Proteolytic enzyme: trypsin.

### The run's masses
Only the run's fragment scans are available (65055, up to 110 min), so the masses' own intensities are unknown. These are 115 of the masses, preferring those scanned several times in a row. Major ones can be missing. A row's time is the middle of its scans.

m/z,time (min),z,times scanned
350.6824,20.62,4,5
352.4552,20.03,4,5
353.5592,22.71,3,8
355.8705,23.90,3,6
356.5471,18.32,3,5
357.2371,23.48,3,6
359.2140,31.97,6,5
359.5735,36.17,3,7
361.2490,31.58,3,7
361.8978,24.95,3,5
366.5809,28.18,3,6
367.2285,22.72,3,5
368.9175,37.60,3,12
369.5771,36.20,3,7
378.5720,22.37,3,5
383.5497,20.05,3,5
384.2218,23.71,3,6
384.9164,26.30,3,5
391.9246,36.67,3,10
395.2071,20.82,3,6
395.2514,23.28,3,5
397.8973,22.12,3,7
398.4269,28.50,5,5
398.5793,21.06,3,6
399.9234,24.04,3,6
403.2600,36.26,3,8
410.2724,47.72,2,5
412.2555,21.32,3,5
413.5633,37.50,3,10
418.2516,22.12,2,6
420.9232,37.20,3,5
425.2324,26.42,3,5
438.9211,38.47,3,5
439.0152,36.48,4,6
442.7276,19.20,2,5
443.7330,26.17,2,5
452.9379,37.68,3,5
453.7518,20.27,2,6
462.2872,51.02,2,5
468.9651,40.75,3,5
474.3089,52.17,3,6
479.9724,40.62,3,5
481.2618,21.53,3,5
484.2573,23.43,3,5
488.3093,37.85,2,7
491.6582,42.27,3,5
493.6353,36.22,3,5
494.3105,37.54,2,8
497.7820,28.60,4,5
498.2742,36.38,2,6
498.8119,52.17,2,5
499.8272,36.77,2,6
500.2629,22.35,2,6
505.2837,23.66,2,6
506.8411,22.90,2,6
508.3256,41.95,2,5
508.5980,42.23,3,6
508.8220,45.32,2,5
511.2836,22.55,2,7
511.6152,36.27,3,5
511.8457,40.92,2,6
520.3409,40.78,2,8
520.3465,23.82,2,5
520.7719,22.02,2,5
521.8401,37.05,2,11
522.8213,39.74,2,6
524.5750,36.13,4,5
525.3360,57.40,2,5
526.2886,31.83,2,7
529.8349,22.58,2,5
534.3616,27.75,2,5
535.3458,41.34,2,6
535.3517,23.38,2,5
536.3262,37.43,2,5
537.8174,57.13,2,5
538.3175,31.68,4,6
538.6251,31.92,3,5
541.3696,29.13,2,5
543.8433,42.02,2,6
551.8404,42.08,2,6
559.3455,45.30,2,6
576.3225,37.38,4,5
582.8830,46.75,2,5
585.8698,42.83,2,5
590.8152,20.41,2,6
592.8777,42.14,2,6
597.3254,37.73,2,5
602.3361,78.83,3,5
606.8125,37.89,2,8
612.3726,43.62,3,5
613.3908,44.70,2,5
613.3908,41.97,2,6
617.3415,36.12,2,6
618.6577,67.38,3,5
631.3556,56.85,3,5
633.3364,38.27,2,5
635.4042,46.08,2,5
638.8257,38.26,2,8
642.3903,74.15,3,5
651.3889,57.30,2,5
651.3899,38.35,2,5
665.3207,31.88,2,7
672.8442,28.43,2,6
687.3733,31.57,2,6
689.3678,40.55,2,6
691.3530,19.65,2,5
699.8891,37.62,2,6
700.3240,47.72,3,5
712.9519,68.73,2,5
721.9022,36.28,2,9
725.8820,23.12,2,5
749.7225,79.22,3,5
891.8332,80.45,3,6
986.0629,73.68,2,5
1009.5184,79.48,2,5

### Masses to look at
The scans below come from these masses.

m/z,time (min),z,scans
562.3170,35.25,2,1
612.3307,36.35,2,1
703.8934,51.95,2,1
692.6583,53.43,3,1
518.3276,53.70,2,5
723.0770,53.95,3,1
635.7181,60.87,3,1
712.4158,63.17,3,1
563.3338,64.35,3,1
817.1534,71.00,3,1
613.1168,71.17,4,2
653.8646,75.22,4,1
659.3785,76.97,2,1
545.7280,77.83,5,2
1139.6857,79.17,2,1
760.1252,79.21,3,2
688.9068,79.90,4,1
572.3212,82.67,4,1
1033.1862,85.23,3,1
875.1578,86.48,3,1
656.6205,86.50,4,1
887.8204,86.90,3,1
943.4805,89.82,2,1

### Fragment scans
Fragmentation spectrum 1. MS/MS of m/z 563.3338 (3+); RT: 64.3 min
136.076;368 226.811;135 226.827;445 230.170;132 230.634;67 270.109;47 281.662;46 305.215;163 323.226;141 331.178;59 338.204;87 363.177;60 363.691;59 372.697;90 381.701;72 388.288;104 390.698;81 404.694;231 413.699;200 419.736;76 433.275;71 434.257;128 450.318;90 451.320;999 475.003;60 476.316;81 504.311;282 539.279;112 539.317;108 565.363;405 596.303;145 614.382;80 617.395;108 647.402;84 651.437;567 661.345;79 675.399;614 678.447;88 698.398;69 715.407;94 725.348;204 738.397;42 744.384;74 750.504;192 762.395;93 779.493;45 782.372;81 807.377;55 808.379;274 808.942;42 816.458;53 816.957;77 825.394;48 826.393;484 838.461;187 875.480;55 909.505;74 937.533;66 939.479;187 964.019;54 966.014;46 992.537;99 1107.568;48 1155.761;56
Candidate: [TMTpro]-EQLYATLNK[TMTpro], probability 0.99
Identified fragments:
* 136.08 = immonium Y
* 305.22 = whole tag
* 434.26 = b1
* 451.32 = y1
* 565.36 = y2
* 647.40 = a3
* 675.40 = b3
* 678.45 = y3
* 779.49 = y4
* 838.46 = b4
* 909.51 = b5
* 992.54 = b6-H2O

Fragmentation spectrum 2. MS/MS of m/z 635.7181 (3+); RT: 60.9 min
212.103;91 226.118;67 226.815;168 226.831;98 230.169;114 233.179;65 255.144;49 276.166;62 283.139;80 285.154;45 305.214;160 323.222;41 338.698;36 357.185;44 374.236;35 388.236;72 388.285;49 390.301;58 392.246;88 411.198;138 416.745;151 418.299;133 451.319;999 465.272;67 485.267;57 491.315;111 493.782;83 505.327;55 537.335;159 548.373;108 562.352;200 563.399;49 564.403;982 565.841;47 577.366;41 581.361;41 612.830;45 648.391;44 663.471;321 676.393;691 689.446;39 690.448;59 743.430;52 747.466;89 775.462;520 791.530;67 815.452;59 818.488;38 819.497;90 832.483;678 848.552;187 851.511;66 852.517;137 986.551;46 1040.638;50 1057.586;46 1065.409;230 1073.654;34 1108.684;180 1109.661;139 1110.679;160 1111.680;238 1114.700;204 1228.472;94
Candidate: [TMTpro]-SVANVGPGAGQVLK[TMTpro], probability 0.99
Identified fragments:
* 212.10 = internal-GPG
* 226.12 = internal-PGA
* 283.14 = internal-GPGA
* 285.15 = internal-VAN
* 305.21 = whole tag
* 392.25 = b1
* 411.20 = internal-PGAGQ
* 451.32 = y1
* 491.32 = b2
* 537.34 = y8++
* 562.35 = b3
* 564.40 = y2
* 565.84 = y9++
* 663.47 = y3
* 676.39 = b4
* 747.47 = a5
* 775.46 = b5
* 791.53 = y4
* 815.45 = b6-NH3
* 832.48 = b6
* 848.55 = y5
* 986.55 = b8
* 1057.59 = b9
* 1073.65 = y8

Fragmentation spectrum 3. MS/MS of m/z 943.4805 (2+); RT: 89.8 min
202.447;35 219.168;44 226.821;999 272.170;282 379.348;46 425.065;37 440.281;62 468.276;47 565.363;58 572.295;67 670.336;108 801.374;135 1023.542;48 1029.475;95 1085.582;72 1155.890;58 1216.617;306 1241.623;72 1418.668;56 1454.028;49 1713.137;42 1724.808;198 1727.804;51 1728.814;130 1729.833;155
Candidate: [TMTpro]-YSDMPMLVMLEPR, probability 0.99
Identified fragments:
* 272.17 = y2
* 440.28 = a1
* 468.28 = b1
* 572.30 = internal-PMLVM
* 670.34 = b3
* 801.37 = b4
* 1029.48 = b6
* 1085.58 = y9
* 1216.62 = y10
* 1241.62 = b8
* 1418.67 = y12

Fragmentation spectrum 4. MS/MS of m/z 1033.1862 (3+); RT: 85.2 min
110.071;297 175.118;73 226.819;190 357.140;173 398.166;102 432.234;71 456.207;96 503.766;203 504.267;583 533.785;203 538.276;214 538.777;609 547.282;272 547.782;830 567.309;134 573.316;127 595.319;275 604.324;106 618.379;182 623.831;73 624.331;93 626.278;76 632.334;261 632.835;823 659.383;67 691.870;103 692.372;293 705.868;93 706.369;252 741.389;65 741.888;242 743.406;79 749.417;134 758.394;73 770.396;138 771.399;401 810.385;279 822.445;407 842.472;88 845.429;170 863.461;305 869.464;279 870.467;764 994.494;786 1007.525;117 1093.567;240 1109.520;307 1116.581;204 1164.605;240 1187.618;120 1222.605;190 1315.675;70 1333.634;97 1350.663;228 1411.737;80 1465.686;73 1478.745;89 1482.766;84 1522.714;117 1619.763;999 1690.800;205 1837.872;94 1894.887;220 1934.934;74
Candidate: [TMTpro]-AELMNMVAPSGDVYQAGTLSANPIGMR, probability 0.99
Identified fragments:
* 175.12 = y1
* 357.14 = internal-PSGD
* 456.21 = internal-PSGDV
* 573.32 = y5
* 618.38 = b3
* 749.42 = b4
* 758.39 = y7
* 845.43 = y8
* 863.46 = b5
* 994.49 = b6
* 1093.57 = b7
* 1116.58 = y11
* 1164.61 = b8
* 1187.62 = y12
* 1315.68 = y13
* 1478.75 = y14

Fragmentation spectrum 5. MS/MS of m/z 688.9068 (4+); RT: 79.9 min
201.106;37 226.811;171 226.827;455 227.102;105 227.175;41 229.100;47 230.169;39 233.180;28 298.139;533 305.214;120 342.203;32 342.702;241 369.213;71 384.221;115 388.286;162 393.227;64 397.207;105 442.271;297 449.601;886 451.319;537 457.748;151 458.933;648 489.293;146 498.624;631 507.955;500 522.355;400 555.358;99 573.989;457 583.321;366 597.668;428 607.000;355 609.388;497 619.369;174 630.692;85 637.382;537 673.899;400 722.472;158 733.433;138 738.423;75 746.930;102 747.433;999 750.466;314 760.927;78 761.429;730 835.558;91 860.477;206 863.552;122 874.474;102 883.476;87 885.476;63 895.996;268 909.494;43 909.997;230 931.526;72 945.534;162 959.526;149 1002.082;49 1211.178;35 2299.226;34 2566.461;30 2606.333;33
Candidate: [TMTpro]-HLETEK[TMTpro]FPEAVLLS[Formyl]AK[TMTpro], probability 0.90
Identified fragments:
* 227.10 = internal-PE
* 227.18 = internal-LL
* 298.14 = internal-PEA
* 305.21 = whole tag
* 342.20 = internal-LLS[Formyl]
* 342.70 = b3++
* 384.22 = b4-H2O++
* 393.23 = b4++
* 397.21 = internal-PEAV
* 442.27 = b1
* 449.60 = b6+++
* 451.32 = y1
* 457.75 = b5++
* 498.62 = b7+++
* 522.36 = y2
* 555.36 = b2
* 573.99 = b9+++
* 597.67 = b10+++
* 619.37 = y3-H2O
* 630.69 = b11+++
* 637.38 = y3
* 673.90 = b6++
* 738.42 = b7-H2O++
* 747.43 = b7++
* 750.47 = y4
* 860.48 = b9++
* 863.55 = y5
* 896.00 = b10++
* 945.53 = b11++
* 1002.08 = b12++

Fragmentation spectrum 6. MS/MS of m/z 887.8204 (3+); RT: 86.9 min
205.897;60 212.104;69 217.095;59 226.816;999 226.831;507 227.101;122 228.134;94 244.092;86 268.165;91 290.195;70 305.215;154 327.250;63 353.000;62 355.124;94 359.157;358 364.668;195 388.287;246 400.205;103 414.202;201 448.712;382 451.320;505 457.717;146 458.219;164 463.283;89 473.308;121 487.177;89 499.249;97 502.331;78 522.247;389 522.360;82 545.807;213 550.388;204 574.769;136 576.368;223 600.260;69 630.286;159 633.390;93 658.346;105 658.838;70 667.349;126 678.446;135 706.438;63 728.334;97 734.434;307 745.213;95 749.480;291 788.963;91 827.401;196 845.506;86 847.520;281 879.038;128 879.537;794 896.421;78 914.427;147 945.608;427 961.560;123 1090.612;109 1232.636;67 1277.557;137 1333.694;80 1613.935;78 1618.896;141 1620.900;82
Candidate: [TMTpro]-M[Oxidation]EM[Oxidation]VSFSELVLNPVAQVK[TMTpro], probability 0.99
Identified fragments:
* 268.17 = internal-PVA
* 305.22 = whole tag
* 451.32 = y1
* 473.31 = y6++
* 550.39 = y2
* 678.45 = y3
* 728.33 = b3
* 749.48 = y4
* 827.40 = b4
* 896.42 = b5-H2O
* 914.43 = b5
* 945.61 = y6
* 1277.56 = b8

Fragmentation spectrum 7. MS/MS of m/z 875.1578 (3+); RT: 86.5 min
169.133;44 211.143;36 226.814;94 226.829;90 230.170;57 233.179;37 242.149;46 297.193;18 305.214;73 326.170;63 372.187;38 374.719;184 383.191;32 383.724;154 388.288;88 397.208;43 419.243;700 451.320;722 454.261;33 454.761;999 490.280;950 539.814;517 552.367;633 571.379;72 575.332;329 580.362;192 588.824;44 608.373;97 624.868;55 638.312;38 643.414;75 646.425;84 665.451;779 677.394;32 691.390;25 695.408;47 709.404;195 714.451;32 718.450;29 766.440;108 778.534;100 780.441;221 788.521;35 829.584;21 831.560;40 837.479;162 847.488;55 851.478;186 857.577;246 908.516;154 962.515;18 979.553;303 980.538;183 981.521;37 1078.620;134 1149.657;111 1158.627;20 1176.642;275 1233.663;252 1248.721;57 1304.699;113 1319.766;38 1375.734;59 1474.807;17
Candidate: [TMTpro]-FGVSAAAAVAVAAGPVEAAEEK[TMTpro], probability 0.99
Identified fragments:
* 242.15 = internal-AAV
* 305.21 = whole tag
* 326.17 = internal-PVE
* 383.19 = internal-GPVE
* 397.21 = internal-PVEA
* 451.32 = y1
* 580.36 = y2
* 588.82 = y8++
* 608.37 = b3
* 677.39 = b4-H2O
* 691.39 = y3-H2O
* 695.41 = b4
* 709.40 = y3
* 766.44 = b5
* 780.44 = y4
* 837.48 = b6
* 851.48 = y5
* 908.52 = b7
* 962.52 = y6-H2O
* 979.55 = b8
* 1078.62 = b9
* 1149.66 = b10
* 1158.63 = y8-H2O
* 1176.64 = y8
* 1233.66 = y9
* 1248.72 = b11
* 1304.70 = y10
* 1319.77 = b12
* 1375.73 = y11
* 1474.81 = y12

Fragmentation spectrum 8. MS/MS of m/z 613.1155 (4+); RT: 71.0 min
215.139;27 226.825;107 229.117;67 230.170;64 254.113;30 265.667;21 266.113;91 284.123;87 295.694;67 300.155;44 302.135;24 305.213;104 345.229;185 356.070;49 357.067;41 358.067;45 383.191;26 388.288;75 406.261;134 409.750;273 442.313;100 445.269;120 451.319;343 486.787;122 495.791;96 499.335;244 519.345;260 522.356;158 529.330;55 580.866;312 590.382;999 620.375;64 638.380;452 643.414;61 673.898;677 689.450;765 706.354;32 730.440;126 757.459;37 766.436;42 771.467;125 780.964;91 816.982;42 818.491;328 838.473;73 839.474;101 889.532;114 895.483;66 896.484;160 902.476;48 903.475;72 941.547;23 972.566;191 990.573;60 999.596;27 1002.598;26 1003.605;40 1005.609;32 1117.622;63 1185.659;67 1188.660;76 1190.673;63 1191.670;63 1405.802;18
Candidate: [TMTpro]-TIAVEATLADYNK[TMTpro]K[TMTpro], probability 0.99
Identified fragments:
* 215.14 = internal-TL
* 229.12 = internal-VE
* 284.12 = internal-EAT-H2O
* 300.16 = internal-AVE
* 302.14 = internal-EAT
* 305.21 = whole tag
* 406.26 = b1
* 442.31 = y2++
* 451.32 = y1
* 499.34 = y3++
* 519.35 = b2
* 580.87 = y4++
* 590.38 = b3
* 638.38 = y5++
* 673.90 = y6++
* 689.45 = b4
* 730.44 = y7++
* 780.96 = y8++
* 818.49 = b5
* 889.53 = b6
* 972.57 = b7-H2O
* 990.57 = b7

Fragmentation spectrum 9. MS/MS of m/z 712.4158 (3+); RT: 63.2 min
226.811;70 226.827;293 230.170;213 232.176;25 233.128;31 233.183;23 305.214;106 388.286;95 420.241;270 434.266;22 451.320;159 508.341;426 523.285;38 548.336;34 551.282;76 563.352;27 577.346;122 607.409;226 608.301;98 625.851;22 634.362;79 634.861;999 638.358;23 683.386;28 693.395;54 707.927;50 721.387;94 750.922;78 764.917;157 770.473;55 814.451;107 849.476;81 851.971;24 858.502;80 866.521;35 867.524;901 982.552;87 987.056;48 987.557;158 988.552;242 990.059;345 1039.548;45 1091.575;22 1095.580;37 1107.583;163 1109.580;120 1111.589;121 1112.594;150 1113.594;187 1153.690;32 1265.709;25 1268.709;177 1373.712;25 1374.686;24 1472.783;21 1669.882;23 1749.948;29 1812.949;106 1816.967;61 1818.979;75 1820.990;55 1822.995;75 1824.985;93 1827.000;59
Candidate: [TMTpro]-DMGLK[TMTpro]DPYVGK[TMTpro], probability 0.99
Identified fragments:
* 305.21 = whole tag
* 420.24 = b1
* 434.27 = y5++
* 451.32 = y1
* 508.34 = y2
* 523.29 = a2
* 548.34 = internal-K[TMTpro]D
* 551.28 = b2
* 577.35 = b5++
* 607.41 = y3
* 608.30 = b3
* 625.85 = b6-H2O++
* 634.86 = b6++
* 683.39 = b7++
* 693.40 = a4
* 707.93 = y7++
* 721.39 = b4
* 764.92 = b8++
* 770.47 = y4
* 814.45 = b9++
* 858.50 = y10++
* 867.52 = y5
* 982.55 = y6
* 1153.69 = b5
* 1268.71 = b6

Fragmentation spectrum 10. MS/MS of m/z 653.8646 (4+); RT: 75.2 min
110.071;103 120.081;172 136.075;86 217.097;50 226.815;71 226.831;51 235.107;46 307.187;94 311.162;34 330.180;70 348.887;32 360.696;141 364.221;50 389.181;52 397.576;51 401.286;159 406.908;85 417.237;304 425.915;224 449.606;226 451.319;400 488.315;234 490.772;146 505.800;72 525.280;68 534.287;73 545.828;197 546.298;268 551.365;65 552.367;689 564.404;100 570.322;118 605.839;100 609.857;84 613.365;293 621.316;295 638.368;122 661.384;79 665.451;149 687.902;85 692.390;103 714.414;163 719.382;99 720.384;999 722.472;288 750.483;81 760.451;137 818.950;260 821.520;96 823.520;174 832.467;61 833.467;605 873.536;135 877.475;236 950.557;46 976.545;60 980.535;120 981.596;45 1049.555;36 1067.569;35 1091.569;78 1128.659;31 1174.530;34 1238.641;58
Candidate: [TMTpro]-K[TMTpro]THN[Deamidated]QGVFDVYTPDILR, probability 0.98
Identified fragments:
* 110.07 = immonium H
* 120.08 = immonium F
* 136.08 = immonium Y
* 307.19 = y5++
* 364.22 = b4+++
* 401.29 = y3
* 406.91 = b5+++
* 425.92 = b6+++
* 488.32 = b3++
* 545.83 = b4++
* 609.86 = b5++
* 613.37 = y5
* 638.37 = b6++
* 687.90 = b7++
* 714.41 = y6
* 818.95 = b9++
* 877.48 = y7
* 976.55 = y8
* 1091.57 = y9
* 1238.64 = y10

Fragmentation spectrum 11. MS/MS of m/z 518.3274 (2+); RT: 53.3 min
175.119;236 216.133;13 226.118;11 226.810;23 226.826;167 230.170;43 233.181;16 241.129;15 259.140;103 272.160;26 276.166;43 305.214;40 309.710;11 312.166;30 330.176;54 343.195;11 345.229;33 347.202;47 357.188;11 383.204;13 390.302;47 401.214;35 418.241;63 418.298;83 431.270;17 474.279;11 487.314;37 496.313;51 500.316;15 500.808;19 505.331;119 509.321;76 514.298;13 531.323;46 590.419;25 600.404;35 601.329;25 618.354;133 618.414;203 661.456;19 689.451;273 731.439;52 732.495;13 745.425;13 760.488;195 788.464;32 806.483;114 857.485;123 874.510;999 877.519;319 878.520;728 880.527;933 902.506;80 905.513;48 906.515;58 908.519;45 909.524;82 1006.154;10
Candidate: [TMTpro]-LSLAATR, probability 0.99
Identified fragments:
* 175.12 = y1
* 259.14 = y2-NH3
* 272.16 = internal-SLA
* 276.17 = y2
* 305.21 = whole tag
* 330.18 = y3-NH3
* 343.20 = internal-SLAA
* 347.20 = y3
* 390.30 = a1
* 401.21 = y4-NH3
* 418.24 = y4
* 418.30 = b1
* 487.31 = b2-H2O
* 505.33 = b2
* 509.32 = precursor-H2O++
* 514.30 = y5-NH3
* 531.32 = y5
* 590.42 = a3
* 600.40 = b3-H2O
* 601.33 = y6-NH3
* 618.35 = y6
* 618.41 = b3
* 661.46 = a4
* 689.45 = b4
* 732.50 = a5
* 760.49 = b5

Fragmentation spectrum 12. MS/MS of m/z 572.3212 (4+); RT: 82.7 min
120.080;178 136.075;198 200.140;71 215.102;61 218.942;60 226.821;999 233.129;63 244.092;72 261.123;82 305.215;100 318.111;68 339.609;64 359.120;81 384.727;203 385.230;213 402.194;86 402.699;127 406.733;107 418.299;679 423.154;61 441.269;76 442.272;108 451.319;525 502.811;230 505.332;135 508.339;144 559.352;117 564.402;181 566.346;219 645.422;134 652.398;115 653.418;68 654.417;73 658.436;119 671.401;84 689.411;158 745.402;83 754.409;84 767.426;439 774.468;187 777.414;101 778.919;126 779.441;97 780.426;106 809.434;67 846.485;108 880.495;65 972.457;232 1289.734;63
Candidate: not identified

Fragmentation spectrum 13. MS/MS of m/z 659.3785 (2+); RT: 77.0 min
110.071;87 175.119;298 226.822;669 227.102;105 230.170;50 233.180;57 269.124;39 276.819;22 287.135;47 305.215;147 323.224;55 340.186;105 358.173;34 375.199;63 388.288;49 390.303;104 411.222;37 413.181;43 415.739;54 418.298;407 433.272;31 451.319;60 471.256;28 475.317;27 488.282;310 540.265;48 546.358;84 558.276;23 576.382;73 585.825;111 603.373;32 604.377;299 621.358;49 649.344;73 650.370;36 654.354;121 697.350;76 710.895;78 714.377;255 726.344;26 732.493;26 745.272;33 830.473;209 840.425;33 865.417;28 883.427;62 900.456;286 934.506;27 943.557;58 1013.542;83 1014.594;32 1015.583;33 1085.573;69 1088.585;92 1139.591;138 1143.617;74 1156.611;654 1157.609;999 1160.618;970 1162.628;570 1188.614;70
Candidate: [TMTpro]-LWPELAER, probability 0.99
Identified fragments:
* 175.12 = y1
* 287.14 = y2-NH3
* 305.22 = whole tag
* 340.19 = internal-PEL
* 358.17 = y3-NH3
* 375.20 = y3
* 390.30 = a1
* 411.22 = internal-PELA
* 413.18 = internal-WPE
* 418.30 = b1
* 471.26 = y4-NH3
* 488.28 = y4
* 540.27 = internal-PELAE
* 576.38 = a2
* 604.38 = b2
* 650.37 = precursor-H2O++
* 697.35 = y6-NH3
* 714.38 = y6
* 830.47 = b4
* 883.43 = y7-NH3
* 900.46 = y7
* 943.56 = b5
* 1014.59 = b6

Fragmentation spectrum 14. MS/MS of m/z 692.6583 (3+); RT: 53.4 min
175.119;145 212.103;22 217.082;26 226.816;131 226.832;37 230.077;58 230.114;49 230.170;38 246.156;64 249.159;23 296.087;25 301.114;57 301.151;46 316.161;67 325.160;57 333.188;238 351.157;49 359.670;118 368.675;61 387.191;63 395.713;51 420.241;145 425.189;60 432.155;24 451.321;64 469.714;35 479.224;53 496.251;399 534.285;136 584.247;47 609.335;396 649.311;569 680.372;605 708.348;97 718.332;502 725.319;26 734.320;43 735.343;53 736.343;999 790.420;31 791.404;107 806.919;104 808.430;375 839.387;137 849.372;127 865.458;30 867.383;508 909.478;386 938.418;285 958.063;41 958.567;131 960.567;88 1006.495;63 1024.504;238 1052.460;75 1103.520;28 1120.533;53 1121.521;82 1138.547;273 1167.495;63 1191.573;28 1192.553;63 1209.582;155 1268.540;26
Candidate: [TMTpro]-DNDSMANDTQALYSAR, probability 0.99
Identified fragments:
* 175.12 = y1
* 212.10 = internal-TQ-H2O
* 217.08 = internal-DT
* 230.08 = internal-ND
* 230.11 = internal-TQ
* 246.16 = y2
* 301.11 = internal-AND
* 301.15 = internal-TQA
* 316.16 = y3-NH3
* 333.19 = y3
* 395.71 = y7-H2O++
* 420.24 = b1
* 432.16 = internal-MAND
* 479.22 = y4-NH3
* 496.25 = y4
* 534.29 = b2
* 609.34 = y5
* 649.31 = b3
* 680.37 = y6
* 708.35 = a4
* 718.33 = b4-H2O
* 736.34 = b4
* 790.42 = y7-H2O
* 791.40 = y7-NH3
* 808.43 = y7
* 839.39 = a5
* 849.37 = b5-H2O
* 867.38 = b5
* 909.48 = y8
* 938.42 = b6
* 1006.50 = y9-H2O
* 1024.50 = y9
* 1052.46 = b7
* 1120.53 = y10-H2O
* 1121.52 = y10-NH3
* 1138.55 = y10
* 1167.50 = b8
* 1191.57 = y11-H2O
* 1192.55 = y11-NH3
* 1209.58 = y11
* 1268.54 = b9

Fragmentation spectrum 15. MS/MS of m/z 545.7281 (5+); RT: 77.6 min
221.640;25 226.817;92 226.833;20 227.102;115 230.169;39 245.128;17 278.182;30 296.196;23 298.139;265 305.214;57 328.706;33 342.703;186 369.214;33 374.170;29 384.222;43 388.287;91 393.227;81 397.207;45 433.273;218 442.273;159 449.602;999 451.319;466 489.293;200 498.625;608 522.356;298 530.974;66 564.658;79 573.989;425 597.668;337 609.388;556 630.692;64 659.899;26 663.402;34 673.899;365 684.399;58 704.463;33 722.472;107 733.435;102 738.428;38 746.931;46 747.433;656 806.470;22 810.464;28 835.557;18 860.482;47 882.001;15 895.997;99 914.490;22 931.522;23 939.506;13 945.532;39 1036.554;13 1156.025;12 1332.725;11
Compared with scan 5, this peptide measures about 27.99 Da lighter. The peaks in common include that scan's b9++, b9+++, b10++, b10+++, b11++, b11+++, y1 and y2. Shifted by that mass: that scan's y3 to 609.39, y4 to 722.47, y5 to 835.56.
Candidate: [TMTpro]-HLETEK[TMTpro]FPEAVLLSAK[TMTpro], probability 0.99
Identified fragments:
* 221.64 = b1++
* 227.10 = internal-PE
* 245.13 = internal-FP
* 278.18 = b2++
* 296.20 = y3-H2O++
* 298.14 = internal-PEA
* 305.21 = whole tag
* 342.70 = b3++
* 374.17 = internal-FPE
* 384.22 = b4-H2O++
* 393.23 = b4++
* 397.21 = internal-PEAV
* 442.27 = b1
* 449.60 = b6+++
* 451.32 = y1
* 498.63 = b7+++
* 522.36 = y2
* 530.97 = b8+++
* 573.99 = b9+++
* 597.67 = b10+++
* 609.39 = y3
* 630.69 = b11+++
* 663.40 = internal-TEK[TMTpro]
* 673.90 = b6++
* 684.40 = b3
* 704.46 = y4-H2O
* 722.47 = y4
* 738.43 = b7-H2O++
* 747.43 = b7++
* 806.47 = internal-EK[TMTpro]FP
* 810.46 = internal-TEK[TMTpro]F
* 835.56 = y5
* 860.48 = b9++
* 896.00 = b10++
* 914.49 = b5
* 945.53 = b11++

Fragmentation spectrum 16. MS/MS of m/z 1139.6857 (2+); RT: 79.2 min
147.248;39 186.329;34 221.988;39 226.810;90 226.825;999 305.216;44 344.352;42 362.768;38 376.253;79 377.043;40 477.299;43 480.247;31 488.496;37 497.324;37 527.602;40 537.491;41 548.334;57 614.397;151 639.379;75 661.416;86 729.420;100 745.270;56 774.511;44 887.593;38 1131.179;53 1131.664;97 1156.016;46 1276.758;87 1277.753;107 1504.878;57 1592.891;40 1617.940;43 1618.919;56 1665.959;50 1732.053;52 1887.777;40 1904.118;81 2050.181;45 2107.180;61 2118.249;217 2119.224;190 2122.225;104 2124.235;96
Candidate: [TMTpro]-ATALILDK[TMTpro]DDVVQLR, probability 0.99
Identified fragments:
* 305.22 = whole tag
* 376.25 = b1
* 477.30 = b2
* 548.33 = b3
* 614.40 = y5
* 661.42 = b4
* 729.42 = y6
* 774.51 = b5
* 887.59 = b6
* 1131.18 = precursor-NH3++
* 1276.76 = y8
* 1277.75 = y8 isotope
* 1504.88 = y10
* 1617.94 = y11

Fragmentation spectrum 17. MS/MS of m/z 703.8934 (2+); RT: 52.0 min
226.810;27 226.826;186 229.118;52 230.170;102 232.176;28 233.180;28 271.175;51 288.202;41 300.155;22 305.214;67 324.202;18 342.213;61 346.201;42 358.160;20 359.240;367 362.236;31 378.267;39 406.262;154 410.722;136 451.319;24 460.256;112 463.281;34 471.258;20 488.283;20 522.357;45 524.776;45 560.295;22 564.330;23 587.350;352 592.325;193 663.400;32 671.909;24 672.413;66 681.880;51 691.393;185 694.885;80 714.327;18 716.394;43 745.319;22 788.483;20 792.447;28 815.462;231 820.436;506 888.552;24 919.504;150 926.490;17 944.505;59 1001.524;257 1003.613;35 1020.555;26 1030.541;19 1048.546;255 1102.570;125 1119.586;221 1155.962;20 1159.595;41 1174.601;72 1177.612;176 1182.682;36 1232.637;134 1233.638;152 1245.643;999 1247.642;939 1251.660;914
Candidate: [TMTpro]-TGEVEVEAIR, probability 0.99
Identified fragments:
* 229.12 = internal-EV
* 271.18 = y2-NH3
* 288.20 = y2
* 300.16 = internal-VEA
* 305.21 = whole tag
* 342.21 = y3-NH3
* 358.16 = internal-EVE
* 359.24 = y3
* 378.27 = a1
* 406.26 = b1
* 463.28 = b2
* 471.26 = y4-NH3
* 488.28 = y4
* 564.33 = a3
* 587.35 = y5
* 592.33 = b3
* 663.40 = a4
* 691.39 = b4
* 694.89 = precursor-H2O++
* 716.39 = y6
* 815.46 = y7
* 820.44 = b5
* 919.50 = b6
* 926.49 = y8-H2O
* 944.51 = y8
* 1001.52 = y9
* 1020.56 = a7
* 1030.54 = b7-H2O
* 1048.55 = b7
* 1119.59 = b8

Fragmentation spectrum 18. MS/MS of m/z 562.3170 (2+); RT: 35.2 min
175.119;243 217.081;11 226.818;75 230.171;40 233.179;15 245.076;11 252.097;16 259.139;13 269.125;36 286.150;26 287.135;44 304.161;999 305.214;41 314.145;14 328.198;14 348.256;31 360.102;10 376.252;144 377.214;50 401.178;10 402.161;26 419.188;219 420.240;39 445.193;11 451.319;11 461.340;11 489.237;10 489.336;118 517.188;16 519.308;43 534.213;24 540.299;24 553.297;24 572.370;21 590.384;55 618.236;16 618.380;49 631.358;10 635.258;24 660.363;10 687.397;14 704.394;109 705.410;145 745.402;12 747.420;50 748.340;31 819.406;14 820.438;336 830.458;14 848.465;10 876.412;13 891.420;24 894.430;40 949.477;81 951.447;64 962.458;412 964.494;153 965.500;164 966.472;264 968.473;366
Candidate: [TMTpro]-DVVETTR, probability 0.90
Identified fragments:
* 175.12 = y1
* 259.14 = y2-NH3
* 305.21 = whole tag
* 377.21 = y3
* 420.24 = b1
* 489.24 = y4-NH3
* 519.31 = b2
* 590.38 = a3
* 618.38 = b3
* 704.39 = y6
* 747.42 = b4
* 830.46 = b5-H2O
* 848.47 = b5
Another precursor seems to contribute: [TMTpro]-ALTDDER/2 at m/z 562.30, with y2 304.16, y3 419.19, b2 489.34, y4 534.21, b4 705.41, b5 820.44, b6 949.48

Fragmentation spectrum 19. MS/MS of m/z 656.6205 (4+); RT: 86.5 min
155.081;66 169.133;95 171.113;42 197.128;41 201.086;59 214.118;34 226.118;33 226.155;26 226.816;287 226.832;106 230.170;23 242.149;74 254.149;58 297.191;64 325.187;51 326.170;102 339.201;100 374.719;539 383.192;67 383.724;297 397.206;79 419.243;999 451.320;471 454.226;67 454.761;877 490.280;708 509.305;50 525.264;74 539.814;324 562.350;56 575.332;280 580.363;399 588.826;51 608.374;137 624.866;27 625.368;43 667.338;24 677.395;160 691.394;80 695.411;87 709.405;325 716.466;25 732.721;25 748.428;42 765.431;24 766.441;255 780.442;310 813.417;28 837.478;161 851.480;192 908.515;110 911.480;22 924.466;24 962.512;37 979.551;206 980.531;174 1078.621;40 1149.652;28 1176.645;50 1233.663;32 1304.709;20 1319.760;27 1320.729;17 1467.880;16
The same neutral mass as scan 7, in a different charge state and at about the same time. The peaks in common include scan 7's y2, y3, y4, y5, y8, y8++, y9 and y10.
Candidate: [TMTpro]-FGVSAAAAVAVAAGPVEAAEEK[TMTpro], probability 0.99
Identified fragments:
* 214.12 = internal-AAA
* 226.12 = internal-AGP
* 242.15 = internal-AAV
* 254.15 = internal-GPV
* 325.19 = internal-AGPV
* 326.17 = internal-PVE
* 383.19 = internal-GPVE
* 397.21 = internal-PVEA
* 451.32 = y1
* 509.31 = b2
* 562.35 = y2-H2O
* 580.36 = y2
* 588.83 = y8++
* 608.37 = b3
* 677.40 = b4-H2O
* 691.39 = y3-H2O
* 695.41 = b4
* 709.41 = y3
* 748.43 = b5-H2O
* 766.44 = b5
* 780.44 = y4
* 837.48 = b6
* 851.48 = y5
* 908.52 = b7
* 962.51 = y6-H2O
* 979.55 = b8
* 980.53 = y6
* 1078.62 = b9
* 1149.65 = b10
* 1176.65 = y8
* 1233.66 = y9
* 1304.71 = y10
* 1319.76 = b12

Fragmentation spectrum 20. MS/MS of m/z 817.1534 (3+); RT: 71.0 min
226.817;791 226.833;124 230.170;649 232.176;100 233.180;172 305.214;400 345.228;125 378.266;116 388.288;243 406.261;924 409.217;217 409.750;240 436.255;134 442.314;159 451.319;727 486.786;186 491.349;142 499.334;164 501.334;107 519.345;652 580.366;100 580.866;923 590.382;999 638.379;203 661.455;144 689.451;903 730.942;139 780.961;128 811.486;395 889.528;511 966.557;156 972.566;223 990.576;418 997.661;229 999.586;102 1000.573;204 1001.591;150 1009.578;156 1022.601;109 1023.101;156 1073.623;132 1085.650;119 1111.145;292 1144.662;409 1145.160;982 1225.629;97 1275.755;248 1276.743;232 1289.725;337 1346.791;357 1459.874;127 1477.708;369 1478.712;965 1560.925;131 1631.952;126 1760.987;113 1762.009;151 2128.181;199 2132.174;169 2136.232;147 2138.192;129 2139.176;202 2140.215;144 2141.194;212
Same neutral mass as scan 8, in a different charge state and at about the same time. Recurring here: that scan's b6, b7, y1, y2++, y3++, y4++, y5++ and y8++.
Candidate: [TMTpro]-TIAVEATLADYNK[TMTpro]K[TMTpro], probability 0.99
Identified fragments:
* 305.21 = whole tag
* 378.27 = a1
* 406.26 = b1
* 442.31 = y2++
* 451.32 = y1
* 491.35 = a2
* 499.33 = y3++
* 501.33 = b2-H2O
* 519.35 = b2
* 580.87 = y4++
* 590.38 = b3
* 638.38 = y5++
* 661.46 = a4
* 689.45 = b4
* 780.96 = y8++
* 889.53 = b6
* 972.57 = b7-H2O
* 990.58 = b7
* 997.66 = y3
* 1022.60 = y13++
* 1023.10 = y13++ isotope
* 1085.65 = b8-H2O
* 1275.76 = y5
* 1289.73 = b10
* 1346.79 = y6
* 1459.87 = y7
* 1560.93 = y8
* 1631.95 = y9
* 1760.99 = y10

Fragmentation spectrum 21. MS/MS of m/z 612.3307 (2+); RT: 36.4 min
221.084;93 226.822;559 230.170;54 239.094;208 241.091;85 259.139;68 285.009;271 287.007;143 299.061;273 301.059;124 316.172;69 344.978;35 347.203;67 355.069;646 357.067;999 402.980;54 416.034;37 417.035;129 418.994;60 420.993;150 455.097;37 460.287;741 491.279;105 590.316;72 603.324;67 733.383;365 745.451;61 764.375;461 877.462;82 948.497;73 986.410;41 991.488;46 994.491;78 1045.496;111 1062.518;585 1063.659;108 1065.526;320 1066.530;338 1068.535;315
Candidate: [TMTpro]-ADSADLATR, probability 0.99
Identified fragments:
* 259.14 = y2-NH3
* 347.20 = y3
* 460.29 = y4
* 491.28 = b2
* 603.32 = precursor-H2O++
* 733.38 = y7
* 764.38 = b5
* 877.46 = b6
* 948.50 = b7

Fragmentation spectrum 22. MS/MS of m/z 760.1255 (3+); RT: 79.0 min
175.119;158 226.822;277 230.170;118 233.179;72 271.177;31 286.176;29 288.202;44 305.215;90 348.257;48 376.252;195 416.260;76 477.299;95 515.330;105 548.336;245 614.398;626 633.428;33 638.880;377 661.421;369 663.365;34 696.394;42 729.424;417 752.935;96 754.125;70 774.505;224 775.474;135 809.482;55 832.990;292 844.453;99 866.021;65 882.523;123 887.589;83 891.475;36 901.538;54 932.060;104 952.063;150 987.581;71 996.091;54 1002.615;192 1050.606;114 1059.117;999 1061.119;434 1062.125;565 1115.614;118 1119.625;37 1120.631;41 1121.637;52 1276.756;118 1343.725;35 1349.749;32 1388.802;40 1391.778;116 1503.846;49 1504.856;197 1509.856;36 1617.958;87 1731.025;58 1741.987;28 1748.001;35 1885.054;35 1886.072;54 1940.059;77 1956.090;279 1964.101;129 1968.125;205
The same neutral mass as scan 16, in a different charge state and at about the same time. The peaks in common include that scan's b4, b5, b6, y5, y6, y8, y10 and y11.
Candidate: [TMTpro]-ATALILDK[TMTpro]DDVVQLR, probability 0.99
Identified fragments:
* 175.12 = y1
* 271.18 = y2-NH3
* 286.18 = internal-TAL
* 288.20 = y2
* 305.22 = whole tag
* 348.26 = a1
* 376.25 = b1
* 416.26 = y3
* 477.30 = b2
* 515.33 = y4
* 548.34 = b3
* 614.40 = y5
* 633.43 = a4
* 638.88 = y8++
* 661.42 = b4
* 663.37 = internal-DK[TMTpro]D
* 696.39 = y9++
* 729.42 = y6
* 752.94 = y10++
* 754.13 = precursor-H2O+++
* 774.51 = b5
* 775.47 = b9++
* 809.48 = y11++
* 832.99 = b10++
* 844.45 = y7
* 866.02 = y12++
* 882.52 = b11++
* 887.59 = b6
* 901.54 = y13++
* 932.06 = b12++
* 952.06 = y14++
* 987.58 = b13-NH3++
* 996.09 = b13++
* 1002.62 = b7
* 1276.76 = y8
* 1391.78 = y9
* 1504.86 = y10
* 1617.96 = y11
* 1731.03 = y12

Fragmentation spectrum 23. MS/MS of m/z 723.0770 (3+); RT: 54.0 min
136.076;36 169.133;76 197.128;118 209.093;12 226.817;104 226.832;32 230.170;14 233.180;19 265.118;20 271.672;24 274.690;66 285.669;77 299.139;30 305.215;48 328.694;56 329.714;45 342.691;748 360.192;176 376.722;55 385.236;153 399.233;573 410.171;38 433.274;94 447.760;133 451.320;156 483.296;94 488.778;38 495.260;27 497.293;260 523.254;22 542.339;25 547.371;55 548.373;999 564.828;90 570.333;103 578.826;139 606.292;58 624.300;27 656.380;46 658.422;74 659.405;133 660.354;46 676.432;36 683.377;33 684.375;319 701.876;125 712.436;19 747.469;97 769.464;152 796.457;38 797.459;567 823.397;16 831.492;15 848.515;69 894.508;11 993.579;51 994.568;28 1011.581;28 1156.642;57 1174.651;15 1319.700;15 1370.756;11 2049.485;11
Candidate: [TMTpro]-QHNIPVYYTAQPK[TMTpro], probability 0.99
Identified fragments:
* 136.08 = immonium Y
* 169.13 = internal-PV-CO
* 197.13 = internal-PV
* 265.12 = internal-YT
* 274.69 = y2++
* 285.67 = b2++
* 305.22 = whole tag
* 342.69 = b3++
* 360.19 = internal-PVY
* 399.23 = b4++
* 433.27 = b1
* 447.76 = b5++
* 451.32 = y1
* 488.78 = b6-NH3++
* 497.29 = b6++
* 523.25 = internal-PVYY
* 542.34 = a2
* 548.37 = y2
* 570.33 = b2
* 578.83 = b7++
* 624.30 = internal-PVYYT
* 656.38 = a3
* 658.42 = y3-H2O
* 659.41 = y3-NH3
* 660.35 = b8++
* 676.43 = y3
* 684.38 = b3
* 701.88 = b9-H2O++
* 747.47 = y4
* 769.46 = a4
* 797.46 = b4
* 831.49 = y5-NH3
* 848.52 = y5
* 894.51 = b5
* 993.58 = b6
* 1011.58 = y6
* 1156.64 = b7
* 1174.65 = y7
* 1319.70 = b8
* 1370.76 = y9

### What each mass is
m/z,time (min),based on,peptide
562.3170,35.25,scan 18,[TMTpro]-DVVETTR
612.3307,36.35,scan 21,[TMTpro]-ADSADLATR
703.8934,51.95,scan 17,[TMTpro]-TGEVEVEAIR
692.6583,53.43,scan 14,[TMTpro]-DNDSMANDTQALYSAR
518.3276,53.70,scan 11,[TMTpro]-LSLAATR
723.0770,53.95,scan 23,[TMTpro]-QHNIPVYYTAQPK[TMTpro]
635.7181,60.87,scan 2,[TMTpro]-SVANVGPGAGQVLK[TMTpro]
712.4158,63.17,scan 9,[TMTpro]-DMGLK[TMTpro]DPYVGK[TMTpro]
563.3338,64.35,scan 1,[TMTpro]-EQLYATLNK[TMTpro]
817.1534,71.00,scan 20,[TMTpro]-TIAVEATLADYNK[TMTpro]K[TMTpro]
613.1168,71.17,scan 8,[TMTpro]-TIAVEATLADYNK[TMTpro]K[TMTpro]
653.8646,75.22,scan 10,[TMTpro]-K[TMTpro]THN[Deamidated]QGVFDVYTPDILR
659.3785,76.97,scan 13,[TMTpro]-LWPELAER
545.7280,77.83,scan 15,[TMTpro]-HLETEK[TMTpro]FPEAVLLSAK[TMTpro]
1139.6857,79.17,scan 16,[TMTpro]-ATALILDK[TMTpro]DDVVQLR
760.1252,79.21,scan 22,[TMTpro]-ATALILDK[TMTpro]DDVVQLR
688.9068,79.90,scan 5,[TMTpro]-HLETEK[TMTpro]FPEAVLLS[Formyl]AK[TMTpro]
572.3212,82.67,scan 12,unlabelled
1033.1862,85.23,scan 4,[TMTpro]-AELMNMVAPSGDVYQAGTLSANPIGMR
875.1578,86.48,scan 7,[TMTpro]-FGVSAAAAVAVAAGPVEAAEEK[TMTpro]
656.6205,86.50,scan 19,[TMTpro]-FGVSAAAAVAVAAGPVEAAEEK[TMTpro]
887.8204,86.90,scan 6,[TMTpro]-M[Oxidation]EM[Oxidation]VSFSELVLNPVAQVK[TMTpro]
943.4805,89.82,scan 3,[TMTpro]-YSDMPMLVMLEPR